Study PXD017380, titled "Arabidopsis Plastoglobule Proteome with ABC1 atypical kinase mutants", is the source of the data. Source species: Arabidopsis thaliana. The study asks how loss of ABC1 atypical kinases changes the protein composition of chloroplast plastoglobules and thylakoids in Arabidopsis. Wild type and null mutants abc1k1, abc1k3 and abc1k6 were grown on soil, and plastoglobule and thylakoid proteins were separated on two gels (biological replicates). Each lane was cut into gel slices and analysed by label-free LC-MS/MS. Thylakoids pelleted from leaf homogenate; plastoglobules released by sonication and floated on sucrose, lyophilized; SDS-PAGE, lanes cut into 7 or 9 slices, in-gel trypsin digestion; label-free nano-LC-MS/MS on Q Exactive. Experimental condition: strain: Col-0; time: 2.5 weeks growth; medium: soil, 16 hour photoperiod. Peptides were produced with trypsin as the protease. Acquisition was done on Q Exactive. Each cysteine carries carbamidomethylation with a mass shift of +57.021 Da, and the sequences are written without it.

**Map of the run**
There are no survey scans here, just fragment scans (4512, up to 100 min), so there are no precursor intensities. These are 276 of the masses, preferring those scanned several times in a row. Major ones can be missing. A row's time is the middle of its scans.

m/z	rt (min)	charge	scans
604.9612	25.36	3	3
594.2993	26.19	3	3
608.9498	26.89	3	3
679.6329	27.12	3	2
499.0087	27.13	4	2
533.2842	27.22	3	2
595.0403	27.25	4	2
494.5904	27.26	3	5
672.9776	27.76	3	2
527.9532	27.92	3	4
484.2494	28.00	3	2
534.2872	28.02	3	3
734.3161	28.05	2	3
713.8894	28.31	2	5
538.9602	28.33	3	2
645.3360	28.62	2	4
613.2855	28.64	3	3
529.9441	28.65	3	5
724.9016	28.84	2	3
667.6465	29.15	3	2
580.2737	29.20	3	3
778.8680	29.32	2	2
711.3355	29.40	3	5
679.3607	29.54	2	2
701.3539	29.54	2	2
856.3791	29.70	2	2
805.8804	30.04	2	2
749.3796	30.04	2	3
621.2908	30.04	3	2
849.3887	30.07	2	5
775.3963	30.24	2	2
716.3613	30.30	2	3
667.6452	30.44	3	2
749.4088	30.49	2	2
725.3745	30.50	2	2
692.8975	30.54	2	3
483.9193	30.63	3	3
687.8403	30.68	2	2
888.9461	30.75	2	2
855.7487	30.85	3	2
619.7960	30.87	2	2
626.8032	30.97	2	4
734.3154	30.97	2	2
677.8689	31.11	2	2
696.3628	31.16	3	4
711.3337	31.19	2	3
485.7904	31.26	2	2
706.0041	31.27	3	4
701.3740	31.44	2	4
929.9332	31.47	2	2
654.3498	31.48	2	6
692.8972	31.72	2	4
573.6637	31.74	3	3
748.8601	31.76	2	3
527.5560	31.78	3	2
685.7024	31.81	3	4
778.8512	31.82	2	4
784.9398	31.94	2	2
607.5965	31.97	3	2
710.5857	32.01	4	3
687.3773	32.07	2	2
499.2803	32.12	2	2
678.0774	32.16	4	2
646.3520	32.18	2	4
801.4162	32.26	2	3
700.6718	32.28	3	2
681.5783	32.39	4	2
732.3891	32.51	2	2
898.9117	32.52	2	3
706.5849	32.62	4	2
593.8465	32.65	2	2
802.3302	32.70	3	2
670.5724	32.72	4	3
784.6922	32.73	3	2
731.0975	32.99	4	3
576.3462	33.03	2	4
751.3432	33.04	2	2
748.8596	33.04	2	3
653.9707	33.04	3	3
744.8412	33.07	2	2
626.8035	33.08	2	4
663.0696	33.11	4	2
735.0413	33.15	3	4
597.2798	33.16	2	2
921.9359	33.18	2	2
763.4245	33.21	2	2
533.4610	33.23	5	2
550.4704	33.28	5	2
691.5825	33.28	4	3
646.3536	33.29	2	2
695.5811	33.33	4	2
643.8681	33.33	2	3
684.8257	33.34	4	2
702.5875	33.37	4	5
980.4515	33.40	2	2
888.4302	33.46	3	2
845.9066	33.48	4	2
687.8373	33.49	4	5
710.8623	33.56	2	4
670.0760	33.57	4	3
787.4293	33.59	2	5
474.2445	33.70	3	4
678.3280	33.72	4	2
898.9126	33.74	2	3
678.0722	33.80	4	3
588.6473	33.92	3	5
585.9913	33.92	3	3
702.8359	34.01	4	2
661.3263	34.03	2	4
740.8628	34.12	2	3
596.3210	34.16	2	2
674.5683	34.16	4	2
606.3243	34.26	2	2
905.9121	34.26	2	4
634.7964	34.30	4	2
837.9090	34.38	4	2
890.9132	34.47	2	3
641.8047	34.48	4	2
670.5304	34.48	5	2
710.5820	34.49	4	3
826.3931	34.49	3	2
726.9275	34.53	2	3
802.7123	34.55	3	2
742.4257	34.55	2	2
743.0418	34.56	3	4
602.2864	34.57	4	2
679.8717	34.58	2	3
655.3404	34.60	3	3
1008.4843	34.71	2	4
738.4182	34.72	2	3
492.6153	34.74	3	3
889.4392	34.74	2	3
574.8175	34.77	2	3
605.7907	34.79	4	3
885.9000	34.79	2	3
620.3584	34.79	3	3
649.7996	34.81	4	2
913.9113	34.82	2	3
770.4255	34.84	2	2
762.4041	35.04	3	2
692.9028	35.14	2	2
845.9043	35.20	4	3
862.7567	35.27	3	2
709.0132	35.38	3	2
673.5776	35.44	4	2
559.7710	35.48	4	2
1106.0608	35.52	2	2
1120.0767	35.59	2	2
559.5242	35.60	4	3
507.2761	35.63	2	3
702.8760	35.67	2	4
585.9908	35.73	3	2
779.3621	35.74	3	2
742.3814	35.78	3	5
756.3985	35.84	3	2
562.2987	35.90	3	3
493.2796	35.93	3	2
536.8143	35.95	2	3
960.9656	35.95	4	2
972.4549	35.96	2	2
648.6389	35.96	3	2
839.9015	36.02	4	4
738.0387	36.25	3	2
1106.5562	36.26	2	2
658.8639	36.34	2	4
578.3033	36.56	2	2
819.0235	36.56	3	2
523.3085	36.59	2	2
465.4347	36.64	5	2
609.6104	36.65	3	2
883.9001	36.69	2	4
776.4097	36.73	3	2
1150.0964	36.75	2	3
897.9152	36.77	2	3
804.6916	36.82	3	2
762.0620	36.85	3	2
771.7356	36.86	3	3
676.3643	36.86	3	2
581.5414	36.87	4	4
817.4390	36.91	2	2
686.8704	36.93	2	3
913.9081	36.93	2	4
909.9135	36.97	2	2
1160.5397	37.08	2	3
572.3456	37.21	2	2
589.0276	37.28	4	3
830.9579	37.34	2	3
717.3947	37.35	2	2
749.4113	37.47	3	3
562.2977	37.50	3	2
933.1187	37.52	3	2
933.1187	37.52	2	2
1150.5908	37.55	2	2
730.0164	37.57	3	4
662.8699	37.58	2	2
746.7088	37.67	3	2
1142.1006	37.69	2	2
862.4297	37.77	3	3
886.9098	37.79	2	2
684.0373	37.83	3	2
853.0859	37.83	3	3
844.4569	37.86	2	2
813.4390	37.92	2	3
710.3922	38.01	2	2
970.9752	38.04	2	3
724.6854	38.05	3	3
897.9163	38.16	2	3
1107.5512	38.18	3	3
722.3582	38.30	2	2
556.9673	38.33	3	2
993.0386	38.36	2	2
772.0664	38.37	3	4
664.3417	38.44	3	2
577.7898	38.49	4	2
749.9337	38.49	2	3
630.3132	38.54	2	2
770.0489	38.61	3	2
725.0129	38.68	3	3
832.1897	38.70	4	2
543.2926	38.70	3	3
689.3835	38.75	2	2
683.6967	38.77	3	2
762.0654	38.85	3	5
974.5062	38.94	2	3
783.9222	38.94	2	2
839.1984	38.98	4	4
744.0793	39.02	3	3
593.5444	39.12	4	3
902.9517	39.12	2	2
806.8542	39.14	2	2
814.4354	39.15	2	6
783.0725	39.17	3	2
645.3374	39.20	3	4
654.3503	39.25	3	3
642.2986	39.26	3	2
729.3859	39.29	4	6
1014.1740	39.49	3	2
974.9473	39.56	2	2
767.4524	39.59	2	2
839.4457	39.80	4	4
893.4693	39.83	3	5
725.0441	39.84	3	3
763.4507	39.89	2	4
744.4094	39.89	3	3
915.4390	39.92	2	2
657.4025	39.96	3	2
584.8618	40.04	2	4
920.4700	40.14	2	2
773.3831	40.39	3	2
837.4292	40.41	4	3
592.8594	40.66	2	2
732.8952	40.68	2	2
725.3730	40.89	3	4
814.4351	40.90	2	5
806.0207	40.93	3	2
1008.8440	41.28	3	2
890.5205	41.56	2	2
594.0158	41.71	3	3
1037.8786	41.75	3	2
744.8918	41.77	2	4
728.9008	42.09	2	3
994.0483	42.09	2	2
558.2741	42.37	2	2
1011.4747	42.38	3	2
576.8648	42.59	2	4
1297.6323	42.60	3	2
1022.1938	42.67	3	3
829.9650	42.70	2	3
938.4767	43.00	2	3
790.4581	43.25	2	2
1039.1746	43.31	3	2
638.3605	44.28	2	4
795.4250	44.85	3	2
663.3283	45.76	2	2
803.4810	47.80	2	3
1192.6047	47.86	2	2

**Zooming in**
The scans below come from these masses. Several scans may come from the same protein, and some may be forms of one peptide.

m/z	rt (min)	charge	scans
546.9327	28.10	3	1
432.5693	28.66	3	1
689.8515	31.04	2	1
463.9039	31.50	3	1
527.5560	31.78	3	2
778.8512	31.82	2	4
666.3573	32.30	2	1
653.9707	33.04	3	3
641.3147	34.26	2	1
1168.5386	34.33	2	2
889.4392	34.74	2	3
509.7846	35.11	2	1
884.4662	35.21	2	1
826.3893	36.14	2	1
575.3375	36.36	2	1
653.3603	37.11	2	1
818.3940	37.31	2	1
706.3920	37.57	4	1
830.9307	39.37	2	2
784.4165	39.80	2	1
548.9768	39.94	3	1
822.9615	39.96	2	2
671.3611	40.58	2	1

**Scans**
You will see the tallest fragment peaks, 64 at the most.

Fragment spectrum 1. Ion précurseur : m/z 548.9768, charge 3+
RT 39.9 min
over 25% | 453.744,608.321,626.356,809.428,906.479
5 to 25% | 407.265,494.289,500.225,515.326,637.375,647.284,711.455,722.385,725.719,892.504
Interpretation: IPLSSQLPGDMVFIK (confidence 0.90)
Source protein: Photosystem II stability/assembly factor HCF136, chloroplastic (HCF136, O82660)
Assignments: 407.27 [y_3] | 637.38 [y_5] | 809.43 [y_7] | 906.48 [y_8] | 453.74 [y_8(2+)] | 626.36 [b_6]

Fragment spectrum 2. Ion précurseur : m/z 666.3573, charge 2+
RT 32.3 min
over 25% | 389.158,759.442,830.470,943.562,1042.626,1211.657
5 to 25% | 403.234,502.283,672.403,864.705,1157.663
Interpretation: WAMLGTLGAIAVE (confidence 0.60)
Source protein: Chlorophyll a-b binding protein CP29.3, chloroplastic (LHCB4.3, Q9S7W1), if the peptide is right
Assignments: 502.28 [y_5] | 672.40 [y_7] | 830.47 [y_9] | 943.56 [y_10] | 389.16 [b_3]

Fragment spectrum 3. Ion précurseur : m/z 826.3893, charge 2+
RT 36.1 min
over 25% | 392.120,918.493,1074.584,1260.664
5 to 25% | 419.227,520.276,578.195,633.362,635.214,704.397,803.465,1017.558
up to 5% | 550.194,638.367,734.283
Interpretation: M[Oxidation]DEWGVDVALTGSQK (confidence 0.99)
Source protein: Serine--glyoxylate aminotransferase (AGT1, Q56YA5)
Assignments: 419.23 [y_4] | 520.28 [y_5] | 633.36 [y_6] | 704.40 [y_7] | 803.47 [y_8] | 918.49 [y_9] | 1017.56 [y_10] | 1074.58 [y_11] | 1260.66 [y_12] | 578.20 [b_4] | 635.21 [b_5] | 734.28 [b_6]

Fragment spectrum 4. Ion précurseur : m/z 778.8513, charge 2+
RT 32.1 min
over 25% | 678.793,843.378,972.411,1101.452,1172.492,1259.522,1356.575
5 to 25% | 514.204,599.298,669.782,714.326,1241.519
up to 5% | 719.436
Interpretation: SIPSAEEEDFNYR (confidence 0.99)
Source protein: Photosystem II stability/assembly factor HCF136, chloroplastic (HCF136, O82660)
Assignments: 599.30 [y_4] | 972.41 [y_7] | 1101.45 [y_8] | 1172.49 [y_9] | 1259.52 [y_10] | 1356.58 [y_11] | 678.79 [y_11(2+)] | 843.38 [b_8] | 1241.52 [y_10-H2O] | 669.78 [y_11-H2O(2+)]

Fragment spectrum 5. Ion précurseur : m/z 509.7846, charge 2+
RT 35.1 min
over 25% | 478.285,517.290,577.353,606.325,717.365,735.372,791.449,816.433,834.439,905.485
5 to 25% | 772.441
Interpretation: LAVEAW[Dioxidation]GLK (confidence 0.85)
Source protein: Serine--glyoxylate aminotransferase (AGT1, Q56YA5)
Assignments: 606.33 [y_5] | 735.37 [y_6] | 834.44 [y_7] | 905.49 [y_8] | 717.37 [y_6-H2O] | 816.43 [y_7-H2O]

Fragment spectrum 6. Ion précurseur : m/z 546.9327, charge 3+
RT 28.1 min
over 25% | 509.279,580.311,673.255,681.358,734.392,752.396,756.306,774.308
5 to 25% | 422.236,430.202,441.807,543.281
Interpretation: YNHEETIATASFAGK (confidence 0.99)
Source protein: 4-hydroxy-3-methylbut-2-enyl diphosphate reductase, chloroplastic (ISPH, Q94B35)
Assignments: 422.24 [y_4] | 580.31 [y_6] | 681.36 [y_7] | 752.40 [y_8] | 673.26 [b_5] | 774.31 [b_6] | 734.39 [y_8-H2O]

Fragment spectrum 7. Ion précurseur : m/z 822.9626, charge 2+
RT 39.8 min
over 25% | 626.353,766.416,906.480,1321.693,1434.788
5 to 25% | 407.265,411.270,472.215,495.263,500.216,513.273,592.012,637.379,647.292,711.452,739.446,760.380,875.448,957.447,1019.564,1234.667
The same neutral mass as scan 1, in a different charge state and at about the same time. Recurring here: scan 1's b_6, y_3, y_5 and y_8.
Interpretation: IPLSSQLPGDMVFIK (confidence 0.99)
Source protein: Photosystem II stability/assembly factor HCF136, chloroplastic (HCF136, O82660)
Assignments: 407.27 [y_3] | 637.38 [y_5] | 906.48 [y_8] | 1019.56 [y_9] | 1234.67 [y_11] | 1321.69 [y_12] | 1434.79 [y_13] | 766.42 [y_14(2+)] | 411.27 [b_4] | 626.35 [b_6] | 739.45 [b_7] | 513.27 [internal PLSSQ] | 647.29 [internal PGDMVF]

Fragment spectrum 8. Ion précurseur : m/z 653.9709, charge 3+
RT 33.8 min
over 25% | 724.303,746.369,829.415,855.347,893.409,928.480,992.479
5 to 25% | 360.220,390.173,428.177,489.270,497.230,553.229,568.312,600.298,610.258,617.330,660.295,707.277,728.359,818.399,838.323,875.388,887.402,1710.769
Interpretation: LM[Oxidation]EYGNMLVM[Oxidation]EQENVK (confidence 0.99)
Source protein: Ribulose bisphosphate carboxylase/oxygenase activase, chloroplastic (RCA, P10896)
Assignments: 489.27 [y_4] | 617.33 [y_5] | 746.37 [y_6] | 893.41 [y_7] | 992.48 [y_8] | 390.17 [b_3] | 610.26 [b_5] | 724.30 [b_6] | 855.35 [b_7] | 600.30 [y_5-NH3] | 728.36 [y_6-H2O] | 829.42 [y_7-CH4SO] | 928.48 [y_8-CH4SO] | 707.28 [b_6-NH3] | 838.32 [b_7-NH3]

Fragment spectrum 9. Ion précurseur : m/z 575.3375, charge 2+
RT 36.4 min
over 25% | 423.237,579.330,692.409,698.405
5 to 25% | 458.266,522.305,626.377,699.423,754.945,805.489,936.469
Interpretation: ATTALLGVPLGH (confidence 0.90)
Source protein: Arginase 2, chloroplastic/mitochondrial (ARGAH2, Q9ZPF5)
Assignments: 423.24 [y_4] | 522.31 [y_5] | 579.33 [y_6] | 692.41 [y_7] | 805.49 [y_8] | 458.27 [b_5]

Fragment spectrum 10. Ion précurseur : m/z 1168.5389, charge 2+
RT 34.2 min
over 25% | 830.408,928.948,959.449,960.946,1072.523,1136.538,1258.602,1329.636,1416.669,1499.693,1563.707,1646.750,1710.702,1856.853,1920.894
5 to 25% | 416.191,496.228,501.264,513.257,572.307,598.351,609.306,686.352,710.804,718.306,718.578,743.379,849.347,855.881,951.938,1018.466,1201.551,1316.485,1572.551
Interpretation: MGINPIM[Oxidation]M[Oxidation]SAGELESGNAGEPAK (confidence 0.99)
Source protein: Ribulose bisphosphate carboxylase/oxygenase activase, chloroplastic (RCA, P10896)
Assignments: 501.26 [y_5] | 572.31 [y_6] | 686.35 [y_7] | 743.38 [y_8] | 830.41 [y_9] | 959.45 [y_10] | 1072.52 [y_11] | 1201.55 [y_12] | 1258.60 [y_13] | 1329.64 [y_14] | 1416.67 [y_15] | 1563.71 [y_16] | 1710.70 [y_17] | 855.88 [y_17(2+)] | 1920.89 [y_19] | 960.95 [y_19(2+)] | 416.19 [b_4] | 513.26 [b_5] | 1646.75 [y_17-CH4SO] | 928.95 [y_19-CH4SO(2+)] | 951.94 [y_19-H2O(2+)] | 496.23 [b_5-NH3] | 609.31 [b_6-NH3] | 1136.54 [p-CH4SO(2+)]

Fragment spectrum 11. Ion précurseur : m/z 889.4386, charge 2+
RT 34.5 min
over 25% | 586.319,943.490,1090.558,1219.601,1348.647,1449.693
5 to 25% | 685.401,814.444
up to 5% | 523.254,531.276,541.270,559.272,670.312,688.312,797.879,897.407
Interpretation: GTGITEEFEEVPVQSR (confidence 0.90)
Source protein: Photosystem II stability/assembly factor HCF136, chloroplastic (HCF136, O82660)
Assignments: 685.40 [y_6] | 814.44 [y_7] | 943.49 [y_8] | 1090.56 [y_9] | 1219.60 [y_10] | 1348.65 [y_11] | 1449.69 [y_12] | 559.27 [b_6] | 688.31 [b_7] | 541.27 [b_6-H2O] | 670.31 [b_7-H2O] | 531.28 [a_6]

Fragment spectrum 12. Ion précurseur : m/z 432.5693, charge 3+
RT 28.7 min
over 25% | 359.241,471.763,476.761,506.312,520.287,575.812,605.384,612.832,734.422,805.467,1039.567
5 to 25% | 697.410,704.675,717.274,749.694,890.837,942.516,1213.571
Interpretation: AGQPHAEVFALR (confidence 0.99)
Source protein: Riboflavin biosynthesis protein PYRD, chloroplastic (PYRD, Q8GWP5)
Assignments: 359.24 [y_3] | 506.31 [y_4] | 605.38 [y_5] | 734.42 [y_6] | 805.47 [y_7] | 942.52 [y_8] | 471.76 [y_8(2+)] | 1039.57 [y_9] | 520.29 [y_9(2+)] | 612.83 [y_11(2+)] | 575.81 [y_10-NH3(2+)]

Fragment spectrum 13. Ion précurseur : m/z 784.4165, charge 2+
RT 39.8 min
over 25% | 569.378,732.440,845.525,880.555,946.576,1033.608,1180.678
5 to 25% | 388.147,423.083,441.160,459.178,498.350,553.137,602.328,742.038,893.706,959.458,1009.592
Interpretation: TGNDFSTLYAPLIR (confidence 0.90)
Source protein: Ribulose bisphosphate carboxylase/oxygenase activase, chloroplastic (RCA, P10896)
Assignments: 569.38 [y_5] | 732.44 [y_6] | 845.53 [y_7] | 946.58 [y_8] | 1033.61 [y_9] | 1180.68 [y_10] | 388.15 [b_4]

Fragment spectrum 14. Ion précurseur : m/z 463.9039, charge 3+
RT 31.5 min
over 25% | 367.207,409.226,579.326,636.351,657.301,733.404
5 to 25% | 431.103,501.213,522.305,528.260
Interpretation: GVSHFEPGGLSFR (confidence 0.99)
Source protein: Arginase 2, chloroplastic/mitochondrial (ARGAH2, Q9ZPF5)
Assignments: 409.23 [y_3] | 522.31 [y_4] | 579.33 [y_5] | 636.35 [y_6] | 733.40 [y_7] | 367.21 [y_7(2+)] | 528.26 [b_5] | 657.30 [b_6] | 501.21 [internal SHFE]

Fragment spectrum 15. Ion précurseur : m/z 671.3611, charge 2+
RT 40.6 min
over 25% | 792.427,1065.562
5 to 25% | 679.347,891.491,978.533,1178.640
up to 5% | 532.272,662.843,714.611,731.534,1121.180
Interpretation: YLSSVLFDELR (confidence 0.99)
Source protein: Bifunctional L-3-cyanoalanine synthase/cysteine synthase C1, mitochondrial (CYSC1, Q9S757)
Assignments: 532.27 [y_4] | 679.35 [y_5] | 792.43 [y_6] | 891.49 [y_7] | 978.53 [y_8] | 1065.56 [y_9] | 1178.64 [y_10] | 662.84 [p-NH3(2+)]

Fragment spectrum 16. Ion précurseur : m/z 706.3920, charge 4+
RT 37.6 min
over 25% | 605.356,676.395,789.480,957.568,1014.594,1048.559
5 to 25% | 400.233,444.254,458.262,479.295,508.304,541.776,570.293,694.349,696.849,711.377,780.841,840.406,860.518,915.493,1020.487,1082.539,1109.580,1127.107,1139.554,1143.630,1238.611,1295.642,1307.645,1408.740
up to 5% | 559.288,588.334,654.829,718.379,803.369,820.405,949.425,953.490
Interpretation: ATTALLGVPLGHNSSFLEGPALAPPHVR (confidence 0.90)
Source protein: Arginase 2, chloroplastic/mitochondrial (ARGAH2, Q9ZPF5)
Assignments: 508.30 [y_4] | 605.36 [y_5] | 676.40 [y_6] | 789.48 [y_7] | 860.52 [y_8] | 957.57 [y_9] | 479.30 [y_9(2+)] | 1014.59 [y_10] | 1143.63 [y_11] | 1048.56 [y_20(2+)] | 458.26 [b_5] | 588.33 [y_5-NH3]

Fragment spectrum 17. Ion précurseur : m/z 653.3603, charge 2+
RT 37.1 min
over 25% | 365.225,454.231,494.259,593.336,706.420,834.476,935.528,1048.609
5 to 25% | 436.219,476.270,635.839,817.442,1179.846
Interpretation: EQLTQLVEFAK (confidence 0.99)
Source protein: LL-diaminopimelate aminotransferase, chloroplastic (DAP, Q93ZN9)
Assignments: 365.23 [y_3] | 494.26 [y_4] | 593.34 [y_5] | 706.42 [y_6] | 834.48 [y_7] | 935.53 [y_8] | 1048.61 [y_9] | 817.44 [y_7-NH3] | 454.23 [b_4-H2O]

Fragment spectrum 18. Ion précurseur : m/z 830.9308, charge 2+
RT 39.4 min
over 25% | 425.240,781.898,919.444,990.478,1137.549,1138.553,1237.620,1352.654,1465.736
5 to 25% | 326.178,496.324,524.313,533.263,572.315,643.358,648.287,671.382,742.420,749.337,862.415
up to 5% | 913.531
Interpretation: VPIDVFAGITDEDAAK (confidence 0.99)
Source protein: Succinate--CoA ligase [ADP-forming] subunit beta, mitochondrial (At2g20420, O82662)
Assignments: 533.26 [y_5] | 648.29 [y_6] | 749.34 [y_7] | 862.42 [y_8] | 919.44 [y_9] | 990.48 [y_10] | 1137.55 [y_11] | 425.24 [b_4] | 524.31 [b_5] | 671.38 [b_6] | 742.42 [b_7] | 572.32 [internal PIDVF]

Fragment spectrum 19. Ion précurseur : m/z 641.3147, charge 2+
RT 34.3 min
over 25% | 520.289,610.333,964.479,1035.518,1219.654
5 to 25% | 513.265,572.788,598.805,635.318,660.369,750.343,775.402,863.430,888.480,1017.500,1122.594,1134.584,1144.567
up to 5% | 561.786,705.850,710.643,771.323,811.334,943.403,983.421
Interpretation: M[Oxidation]VATLDDPFTR (confidence 0.99)
Source protein: Carboxyl-terminal-processing peptidase 2, chloroplastic (CTPA2, O23614)
Assignments: 520.29 [y_4] | 635.32 [y_5] | 750.34 [y_6] | 863.43 [y_7] | 964.48 [y_8] | 1035.52 [y_9] | 1134.58 [y_10] | 1017.50 [y_9-H2O]

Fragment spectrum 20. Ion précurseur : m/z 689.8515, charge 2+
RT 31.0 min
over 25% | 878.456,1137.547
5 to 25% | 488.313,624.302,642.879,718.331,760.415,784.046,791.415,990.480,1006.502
Interpretation: IQMQSSTDLDLK (confidence 0.90)
Source protein: Citrate synthase 4, mitochondrial (CSY4, P20115)
Assignments: 488.31 [y_4] | 791.42 [y_7] | 878.46 [y_8] | 1006.50 [y_9] | 1137.55 [y_10] | 624.30 [y_11-H2O(2+)]

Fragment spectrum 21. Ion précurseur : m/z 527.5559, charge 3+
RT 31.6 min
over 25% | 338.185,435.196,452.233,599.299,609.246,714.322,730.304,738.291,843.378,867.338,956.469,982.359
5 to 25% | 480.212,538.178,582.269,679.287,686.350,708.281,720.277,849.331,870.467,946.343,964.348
Interpretation: SIPSAEEEDFNYR and an aluminium ion in place of three protons (+23.958 Da), position not fixed by the fragments (confidence 0.90)
Source protein: Photosystem II stability/assembly factor HCF136, chloroplastic (HCF136, O82660)
Assignments: 338.19 [y_2] | 452.23 [y_3] | 599.30 [y_4] | 714.32 [y_5] | 843.38 [y_6] | 609.25 [b_6] | 738.29 [b_7] | 867.34 [b_8] | 982.36 [b_9] | 435.20 [y_3-NH3] | 582.27 [y_4-NH3] | 720.28 [b_7-H2O] | 849.33 [b_8-H2O] | 964.35 [b_9-H2O] | 538.18 [internal PSAE[Cation:Al]E]

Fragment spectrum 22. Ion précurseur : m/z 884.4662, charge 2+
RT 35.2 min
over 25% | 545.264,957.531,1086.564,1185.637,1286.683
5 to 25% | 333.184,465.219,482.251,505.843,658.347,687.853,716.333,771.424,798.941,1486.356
Interpretation: GNPNVTVESVILPDGEK (confidence 0.99)
Source protein: 3-dehydroquinate synthase, chloroplastic (DHQS, Q8VYV7)
Assignments: 545.26 [y_5] | 658.35 [y_6] | 771.42 [y_7] | 957.53 [y_9] | 1086.56 [y_10] | 1185.64 [y_11] | 1286.68 [y_12] | 798.94 [y_15(2+)]

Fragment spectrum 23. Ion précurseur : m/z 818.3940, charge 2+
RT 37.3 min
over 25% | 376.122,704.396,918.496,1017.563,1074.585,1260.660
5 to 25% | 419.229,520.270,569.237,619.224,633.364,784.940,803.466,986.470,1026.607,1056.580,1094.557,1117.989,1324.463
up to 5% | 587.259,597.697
Relative to scan 3, the neutral mass is about 15.99 Da lighter. Shared peaks include scan 3's y_5, y_6, y_7, y_8, y_9, y_10, y_11 and y_12. Shifted by that mass: that scan's b_5 to 619.22.
Interpretation: MDEWGVDVALTGSQK (confidence 0.99)
Source protein: Serine--glyoxylate aminotransferase (AGT1, Q56YA5)
Assignments: 419.23 [y_4] | 520.27 [y_5] | 633.36 [y_6] | 704.40 [y_7] | 803.47 [y_8] | 918.50 [y_9] | 1017.56 [y_10] | 1074.59 [y_11] | 1260.66 [y_12] | 376.12 [b_3] | 619.22 [b_5] | 1056.58 [y_11-H2O]

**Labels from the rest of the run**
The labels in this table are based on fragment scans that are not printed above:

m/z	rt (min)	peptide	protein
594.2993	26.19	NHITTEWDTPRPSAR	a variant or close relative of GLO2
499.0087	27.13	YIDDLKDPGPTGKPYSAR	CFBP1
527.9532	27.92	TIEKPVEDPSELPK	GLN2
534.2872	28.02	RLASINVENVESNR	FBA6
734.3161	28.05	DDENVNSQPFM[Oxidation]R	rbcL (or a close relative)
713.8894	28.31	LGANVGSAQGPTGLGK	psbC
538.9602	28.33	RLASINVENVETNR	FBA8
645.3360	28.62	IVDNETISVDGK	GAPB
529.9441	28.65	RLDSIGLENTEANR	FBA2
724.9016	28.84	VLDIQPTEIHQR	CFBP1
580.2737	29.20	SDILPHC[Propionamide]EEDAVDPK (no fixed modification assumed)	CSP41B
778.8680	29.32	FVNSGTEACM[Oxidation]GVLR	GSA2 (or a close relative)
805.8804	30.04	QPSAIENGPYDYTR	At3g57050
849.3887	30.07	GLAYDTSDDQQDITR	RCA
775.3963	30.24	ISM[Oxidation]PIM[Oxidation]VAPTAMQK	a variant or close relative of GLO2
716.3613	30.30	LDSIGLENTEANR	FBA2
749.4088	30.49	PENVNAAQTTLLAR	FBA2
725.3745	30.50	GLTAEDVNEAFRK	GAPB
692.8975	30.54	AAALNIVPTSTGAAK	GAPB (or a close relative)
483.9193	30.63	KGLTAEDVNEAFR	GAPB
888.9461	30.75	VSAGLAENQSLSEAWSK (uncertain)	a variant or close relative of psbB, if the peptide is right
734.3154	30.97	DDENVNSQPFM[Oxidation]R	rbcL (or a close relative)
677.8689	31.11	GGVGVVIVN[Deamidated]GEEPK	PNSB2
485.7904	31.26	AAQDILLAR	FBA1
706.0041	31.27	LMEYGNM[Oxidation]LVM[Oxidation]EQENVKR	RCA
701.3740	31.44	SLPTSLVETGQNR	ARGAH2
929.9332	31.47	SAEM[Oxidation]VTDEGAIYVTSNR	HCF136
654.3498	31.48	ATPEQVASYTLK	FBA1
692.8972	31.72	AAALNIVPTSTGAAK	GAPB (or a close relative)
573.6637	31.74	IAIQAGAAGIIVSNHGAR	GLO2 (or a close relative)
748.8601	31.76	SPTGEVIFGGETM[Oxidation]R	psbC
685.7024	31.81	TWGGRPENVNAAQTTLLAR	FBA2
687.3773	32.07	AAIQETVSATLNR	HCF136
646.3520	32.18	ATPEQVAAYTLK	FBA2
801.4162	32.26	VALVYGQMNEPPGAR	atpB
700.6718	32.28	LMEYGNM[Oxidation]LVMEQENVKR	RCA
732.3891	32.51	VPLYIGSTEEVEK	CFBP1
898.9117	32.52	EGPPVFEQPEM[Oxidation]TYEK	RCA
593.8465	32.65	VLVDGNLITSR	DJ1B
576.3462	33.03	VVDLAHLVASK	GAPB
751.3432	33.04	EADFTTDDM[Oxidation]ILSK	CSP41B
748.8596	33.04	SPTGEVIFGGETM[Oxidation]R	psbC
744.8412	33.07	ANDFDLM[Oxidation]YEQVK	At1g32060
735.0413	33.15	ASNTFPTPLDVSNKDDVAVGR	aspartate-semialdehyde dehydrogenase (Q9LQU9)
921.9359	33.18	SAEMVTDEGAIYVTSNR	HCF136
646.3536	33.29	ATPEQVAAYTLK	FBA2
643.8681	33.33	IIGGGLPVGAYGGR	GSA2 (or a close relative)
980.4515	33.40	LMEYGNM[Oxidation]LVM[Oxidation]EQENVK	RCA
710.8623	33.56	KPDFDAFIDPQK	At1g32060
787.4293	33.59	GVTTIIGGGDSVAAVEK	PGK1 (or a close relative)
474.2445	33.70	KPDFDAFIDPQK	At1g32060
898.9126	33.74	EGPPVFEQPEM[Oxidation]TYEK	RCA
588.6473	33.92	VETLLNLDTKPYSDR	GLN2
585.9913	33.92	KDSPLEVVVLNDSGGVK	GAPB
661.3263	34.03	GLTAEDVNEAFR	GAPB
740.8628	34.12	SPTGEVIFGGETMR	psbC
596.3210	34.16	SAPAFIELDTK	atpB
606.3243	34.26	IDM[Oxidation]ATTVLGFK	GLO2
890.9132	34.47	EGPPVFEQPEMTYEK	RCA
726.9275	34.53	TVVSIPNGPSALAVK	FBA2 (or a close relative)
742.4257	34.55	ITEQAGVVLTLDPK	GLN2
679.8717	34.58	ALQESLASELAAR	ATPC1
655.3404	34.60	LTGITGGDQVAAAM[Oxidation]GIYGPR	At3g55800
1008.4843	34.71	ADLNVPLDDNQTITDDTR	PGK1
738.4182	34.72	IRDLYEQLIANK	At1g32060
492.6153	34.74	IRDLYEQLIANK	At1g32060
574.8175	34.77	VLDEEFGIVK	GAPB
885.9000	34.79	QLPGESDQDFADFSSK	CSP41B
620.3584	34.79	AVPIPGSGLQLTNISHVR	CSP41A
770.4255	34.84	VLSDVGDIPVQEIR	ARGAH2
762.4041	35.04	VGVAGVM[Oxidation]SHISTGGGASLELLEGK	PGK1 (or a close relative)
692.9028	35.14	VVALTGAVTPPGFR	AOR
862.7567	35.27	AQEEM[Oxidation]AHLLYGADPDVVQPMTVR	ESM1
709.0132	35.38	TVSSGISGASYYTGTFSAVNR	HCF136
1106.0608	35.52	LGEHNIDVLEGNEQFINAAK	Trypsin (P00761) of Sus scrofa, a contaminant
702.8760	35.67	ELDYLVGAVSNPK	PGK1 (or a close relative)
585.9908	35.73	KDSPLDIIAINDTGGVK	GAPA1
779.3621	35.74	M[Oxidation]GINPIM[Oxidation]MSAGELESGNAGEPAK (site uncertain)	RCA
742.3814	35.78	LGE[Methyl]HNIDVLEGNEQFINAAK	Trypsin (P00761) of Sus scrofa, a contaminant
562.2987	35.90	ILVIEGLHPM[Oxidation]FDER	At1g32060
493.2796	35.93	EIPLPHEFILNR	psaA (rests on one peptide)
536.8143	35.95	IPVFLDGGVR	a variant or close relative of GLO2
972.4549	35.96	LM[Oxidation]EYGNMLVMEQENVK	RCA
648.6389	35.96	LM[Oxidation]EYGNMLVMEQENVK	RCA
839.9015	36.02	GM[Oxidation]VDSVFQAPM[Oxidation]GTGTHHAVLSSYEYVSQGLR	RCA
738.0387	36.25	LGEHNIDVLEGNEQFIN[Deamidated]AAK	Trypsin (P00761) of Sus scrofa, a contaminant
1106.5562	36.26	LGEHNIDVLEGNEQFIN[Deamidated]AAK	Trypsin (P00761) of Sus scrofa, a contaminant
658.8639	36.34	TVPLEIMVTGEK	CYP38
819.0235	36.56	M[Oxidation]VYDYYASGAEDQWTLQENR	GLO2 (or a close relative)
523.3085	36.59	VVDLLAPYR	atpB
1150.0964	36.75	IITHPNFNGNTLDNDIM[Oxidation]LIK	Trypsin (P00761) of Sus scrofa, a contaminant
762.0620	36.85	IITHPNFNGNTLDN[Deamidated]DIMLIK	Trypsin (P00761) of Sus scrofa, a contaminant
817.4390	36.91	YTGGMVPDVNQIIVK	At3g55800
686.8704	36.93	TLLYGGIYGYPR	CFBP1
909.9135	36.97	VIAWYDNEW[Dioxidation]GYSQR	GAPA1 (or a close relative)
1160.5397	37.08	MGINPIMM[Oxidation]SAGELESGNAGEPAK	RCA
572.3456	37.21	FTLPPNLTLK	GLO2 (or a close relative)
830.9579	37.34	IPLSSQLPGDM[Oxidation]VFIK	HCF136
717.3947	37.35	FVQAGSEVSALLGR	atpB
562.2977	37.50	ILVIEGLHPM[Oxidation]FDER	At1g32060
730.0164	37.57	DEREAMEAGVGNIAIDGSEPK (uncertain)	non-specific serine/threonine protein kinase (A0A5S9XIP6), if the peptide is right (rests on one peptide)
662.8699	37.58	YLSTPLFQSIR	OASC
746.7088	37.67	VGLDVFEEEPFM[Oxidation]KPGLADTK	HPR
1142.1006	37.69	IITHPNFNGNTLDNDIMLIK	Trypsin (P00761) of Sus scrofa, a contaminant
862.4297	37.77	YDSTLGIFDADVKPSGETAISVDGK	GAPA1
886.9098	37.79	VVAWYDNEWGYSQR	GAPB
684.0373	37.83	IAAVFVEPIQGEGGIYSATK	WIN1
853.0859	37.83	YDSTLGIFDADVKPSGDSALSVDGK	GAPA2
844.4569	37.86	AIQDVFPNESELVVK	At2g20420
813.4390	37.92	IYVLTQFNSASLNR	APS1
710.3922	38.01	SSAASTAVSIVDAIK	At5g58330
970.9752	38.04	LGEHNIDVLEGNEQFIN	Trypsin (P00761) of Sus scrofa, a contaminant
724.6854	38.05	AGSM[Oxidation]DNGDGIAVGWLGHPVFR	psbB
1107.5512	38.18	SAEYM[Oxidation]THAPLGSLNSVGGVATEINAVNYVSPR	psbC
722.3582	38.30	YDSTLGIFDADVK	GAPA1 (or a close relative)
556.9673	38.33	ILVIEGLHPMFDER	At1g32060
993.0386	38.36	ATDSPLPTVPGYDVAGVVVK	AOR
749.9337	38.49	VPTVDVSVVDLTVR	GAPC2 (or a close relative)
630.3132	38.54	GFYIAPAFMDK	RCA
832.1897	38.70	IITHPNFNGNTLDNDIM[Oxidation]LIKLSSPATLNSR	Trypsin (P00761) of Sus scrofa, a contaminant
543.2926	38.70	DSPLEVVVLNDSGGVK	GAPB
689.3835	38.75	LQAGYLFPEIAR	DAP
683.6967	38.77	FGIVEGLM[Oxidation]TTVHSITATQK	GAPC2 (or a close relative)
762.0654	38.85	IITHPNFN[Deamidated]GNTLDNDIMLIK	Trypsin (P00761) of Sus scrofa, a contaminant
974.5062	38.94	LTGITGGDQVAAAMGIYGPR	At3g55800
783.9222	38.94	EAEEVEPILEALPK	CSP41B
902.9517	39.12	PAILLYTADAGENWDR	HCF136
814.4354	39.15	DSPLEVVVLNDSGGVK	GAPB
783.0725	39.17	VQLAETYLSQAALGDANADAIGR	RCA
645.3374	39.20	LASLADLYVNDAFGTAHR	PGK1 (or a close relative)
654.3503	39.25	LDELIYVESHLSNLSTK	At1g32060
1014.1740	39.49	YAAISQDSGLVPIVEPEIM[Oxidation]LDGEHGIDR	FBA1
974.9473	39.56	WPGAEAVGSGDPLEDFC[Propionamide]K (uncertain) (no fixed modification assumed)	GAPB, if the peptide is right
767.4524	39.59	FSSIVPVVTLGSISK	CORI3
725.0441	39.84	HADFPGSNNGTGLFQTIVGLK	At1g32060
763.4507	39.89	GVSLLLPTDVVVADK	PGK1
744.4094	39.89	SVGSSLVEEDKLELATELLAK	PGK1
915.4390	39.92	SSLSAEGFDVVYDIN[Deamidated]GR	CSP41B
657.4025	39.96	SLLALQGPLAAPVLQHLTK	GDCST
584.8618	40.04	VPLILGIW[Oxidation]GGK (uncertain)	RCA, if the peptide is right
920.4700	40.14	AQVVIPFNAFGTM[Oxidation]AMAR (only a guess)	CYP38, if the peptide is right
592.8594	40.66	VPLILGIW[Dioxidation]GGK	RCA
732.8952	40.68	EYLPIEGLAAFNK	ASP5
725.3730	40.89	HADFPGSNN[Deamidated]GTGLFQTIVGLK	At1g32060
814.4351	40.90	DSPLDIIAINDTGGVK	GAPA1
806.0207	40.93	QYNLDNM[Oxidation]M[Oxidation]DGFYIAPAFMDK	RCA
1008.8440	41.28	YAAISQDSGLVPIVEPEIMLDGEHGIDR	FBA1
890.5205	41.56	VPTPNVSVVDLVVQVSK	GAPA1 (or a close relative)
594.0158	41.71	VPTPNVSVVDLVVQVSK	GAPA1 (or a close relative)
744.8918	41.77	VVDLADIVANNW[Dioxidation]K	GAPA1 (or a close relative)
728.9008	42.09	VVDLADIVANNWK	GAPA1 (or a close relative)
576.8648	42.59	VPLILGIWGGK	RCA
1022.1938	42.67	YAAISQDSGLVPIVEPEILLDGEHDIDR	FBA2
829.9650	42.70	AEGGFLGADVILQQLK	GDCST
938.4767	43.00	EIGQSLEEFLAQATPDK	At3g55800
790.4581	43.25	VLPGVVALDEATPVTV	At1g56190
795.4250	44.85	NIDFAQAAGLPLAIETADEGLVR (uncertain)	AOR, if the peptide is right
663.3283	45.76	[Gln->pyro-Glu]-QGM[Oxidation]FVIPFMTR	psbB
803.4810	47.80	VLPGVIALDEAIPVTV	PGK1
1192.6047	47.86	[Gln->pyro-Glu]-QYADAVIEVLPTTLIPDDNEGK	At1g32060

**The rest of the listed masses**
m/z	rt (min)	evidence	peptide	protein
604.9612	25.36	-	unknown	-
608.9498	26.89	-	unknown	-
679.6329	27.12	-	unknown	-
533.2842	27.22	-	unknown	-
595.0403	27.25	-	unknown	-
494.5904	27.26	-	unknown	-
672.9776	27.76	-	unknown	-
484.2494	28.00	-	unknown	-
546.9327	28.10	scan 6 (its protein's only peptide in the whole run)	YNHEETIATASFAGK	ISPH (rests on one peptide)
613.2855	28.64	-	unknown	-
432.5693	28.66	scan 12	AGQPHAEVFALR	PYRD
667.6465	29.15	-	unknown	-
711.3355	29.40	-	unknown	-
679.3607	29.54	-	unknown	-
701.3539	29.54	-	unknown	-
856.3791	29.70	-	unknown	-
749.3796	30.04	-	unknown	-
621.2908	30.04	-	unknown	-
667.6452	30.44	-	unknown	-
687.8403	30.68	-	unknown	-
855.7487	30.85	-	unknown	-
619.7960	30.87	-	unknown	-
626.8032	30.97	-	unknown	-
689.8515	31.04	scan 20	IQMQSSTDLDLK	CSY4
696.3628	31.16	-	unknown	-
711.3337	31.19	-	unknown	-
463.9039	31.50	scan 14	GVSHFEPGGLSFR	ARGAH2
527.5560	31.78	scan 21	SIPSAEEEDFNYR, carrying an aluminium ion in place of three protons (+23.958 Da) at an undetermined site	HCF136
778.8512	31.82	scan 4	SIPSAEEEDFNYR	HCF136
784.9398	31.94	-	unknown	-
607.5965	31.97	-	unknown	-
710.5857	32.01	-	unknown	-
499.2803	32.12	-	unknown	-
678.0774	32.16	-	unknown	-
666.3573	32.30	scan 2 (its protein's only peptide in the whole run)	WAMLGTLGAIAVE (uncertain)	LHCB4.3, if the peptide is right (rests on one peptide)
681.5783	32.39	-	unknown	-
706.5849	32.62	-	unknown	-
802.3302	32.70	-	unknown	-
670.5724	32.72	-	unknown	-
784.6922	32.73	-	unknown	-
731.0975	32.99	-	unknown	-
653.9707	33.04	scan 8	LM[Oxidation]EYGNMLVM[Oxidation]EQENVK	RCA
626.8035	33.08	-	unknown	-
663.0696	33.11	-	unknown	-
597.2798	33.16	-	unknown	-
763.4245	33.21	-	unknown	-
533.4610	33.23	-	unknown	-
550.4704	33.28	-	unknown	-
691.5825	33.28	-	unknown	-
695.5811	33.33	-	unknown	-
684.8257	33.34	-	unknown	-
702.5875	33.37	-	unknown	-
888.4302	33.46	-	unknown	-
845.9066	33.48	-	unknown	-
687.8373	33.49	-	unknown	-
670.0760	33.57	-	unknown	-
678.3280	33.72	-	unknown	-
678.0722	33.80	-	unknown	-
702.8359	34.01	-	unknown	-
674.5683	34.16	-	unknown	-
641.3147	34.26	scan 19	M[Oxidation]VATLDDPFTR	CTPA2
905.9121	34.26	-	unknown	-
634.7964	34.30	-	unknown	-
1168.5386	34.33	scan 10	MGINPIM[Oxidation]M[Oxidation]SAGELESGNAGEPAK	RCA
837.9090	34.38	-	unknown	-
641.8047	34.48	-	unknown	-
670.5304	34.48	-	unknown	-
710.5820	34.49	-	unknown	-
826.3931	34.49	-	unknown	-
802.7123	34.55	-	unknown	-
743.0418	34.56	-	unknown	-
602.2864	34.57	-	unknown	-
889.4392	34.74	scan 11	GTGITEEFEEVPVQSR	HCF136
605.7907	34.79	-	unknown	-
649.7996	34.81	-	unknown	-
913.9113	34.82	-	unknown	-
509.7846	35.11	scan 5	LAVEAW[Dioxidation]GLK	AGT1
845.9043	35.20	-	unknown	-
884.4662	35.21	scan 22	GNPNVTVESVILPDGEK	DHQS
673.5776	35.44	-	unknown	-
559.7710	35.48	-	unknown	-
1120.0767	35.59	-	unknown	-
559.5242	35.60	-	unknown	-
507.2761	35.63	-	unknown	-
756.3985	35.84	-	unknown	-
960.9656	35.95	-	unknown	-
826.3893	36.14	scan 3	M[Oxidation]DEWGVDVALTGSQK	AGT1
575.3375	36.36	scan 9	ATTALLGVPLGH	ARGAH2
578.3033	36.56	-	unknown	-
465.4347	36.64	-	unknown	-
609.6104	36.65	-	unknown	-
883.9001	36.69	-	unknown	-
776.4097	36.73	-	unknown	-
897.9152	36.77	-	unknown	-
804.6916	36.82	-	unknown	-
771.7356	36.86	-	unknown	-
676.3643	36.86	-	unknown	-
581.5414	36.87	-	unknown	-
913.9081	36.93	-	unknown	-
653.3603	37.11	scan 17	EQLTQLVEFAK	DAP
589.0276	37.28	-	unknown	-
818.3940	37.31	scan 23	MDEWGVDVALTGSQK	AGT1
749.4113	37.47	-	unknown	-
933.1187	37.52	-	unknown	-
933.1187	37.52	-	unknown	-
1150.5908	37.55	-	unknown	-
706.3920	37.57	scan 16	ATTALLGVPLGHNSSFLEGPALAPPHVR	ARGAH2
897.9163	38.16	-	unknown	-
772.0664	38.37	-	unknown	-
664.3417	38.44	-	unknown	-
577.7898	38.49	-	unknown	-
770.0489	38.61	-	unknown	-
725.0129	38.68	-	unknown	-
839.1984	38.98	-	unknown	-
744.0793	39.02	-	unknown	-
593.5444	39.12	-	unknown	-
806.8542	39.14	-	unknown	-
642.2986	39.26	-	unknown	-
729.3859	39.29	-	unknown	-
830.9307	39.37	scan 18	VPIDVFAGITDEDAAK	At2g20420
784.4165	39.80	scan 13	TGNDFSTLYAPLIR	RCA
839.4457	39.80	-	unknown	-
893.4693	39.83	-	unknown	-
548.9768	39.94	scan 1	IPLSSQLPGDMVFIK	HCF136
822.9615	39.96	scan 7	IPLSSQLPGDMVFIK	HCF136
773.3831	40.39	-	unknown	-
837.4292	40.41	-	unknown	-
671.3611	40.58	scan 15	YLSSVLFDELR	CYSC1
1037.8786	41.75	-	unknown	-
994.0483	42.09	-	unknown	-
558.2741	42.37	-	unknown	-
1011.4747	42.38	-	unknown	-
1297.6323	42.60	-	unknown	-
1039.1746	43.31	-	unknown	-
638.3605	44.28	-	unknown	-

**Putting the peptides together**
- Scans 1, 4, 7, 11 and 21: 3 peptides of Photosystem II stability/assembly factor HCF136, chloroplastic (HCF136, O82660). These scans cover residues 134-146, 179-193 and 316-331 of its 403 residues.
- Scans 3, 5 and 23: 2 peptides of Serine--glyoxylate aminotransferase (AGT1, Q56YA5). These scans cover residues 187-201 and 287-295 of its 401 residues.
- Scans 8, 10 and 13: 3 peptides of Ribulose bisphosphate carboxylase/oxygenase activase, chloroplastic (RCA, P10896). These scans cover residues 182-204, 283-296 and 393-408 of its 474 residues.
- Scans 9, 14 and 16: 3 peptides of Arginase 2, chloroplastic/mitochondrial (ARGAH2, Q9ZPF5). These scans cover residues 65-92 and 283-295 of its 344 residues.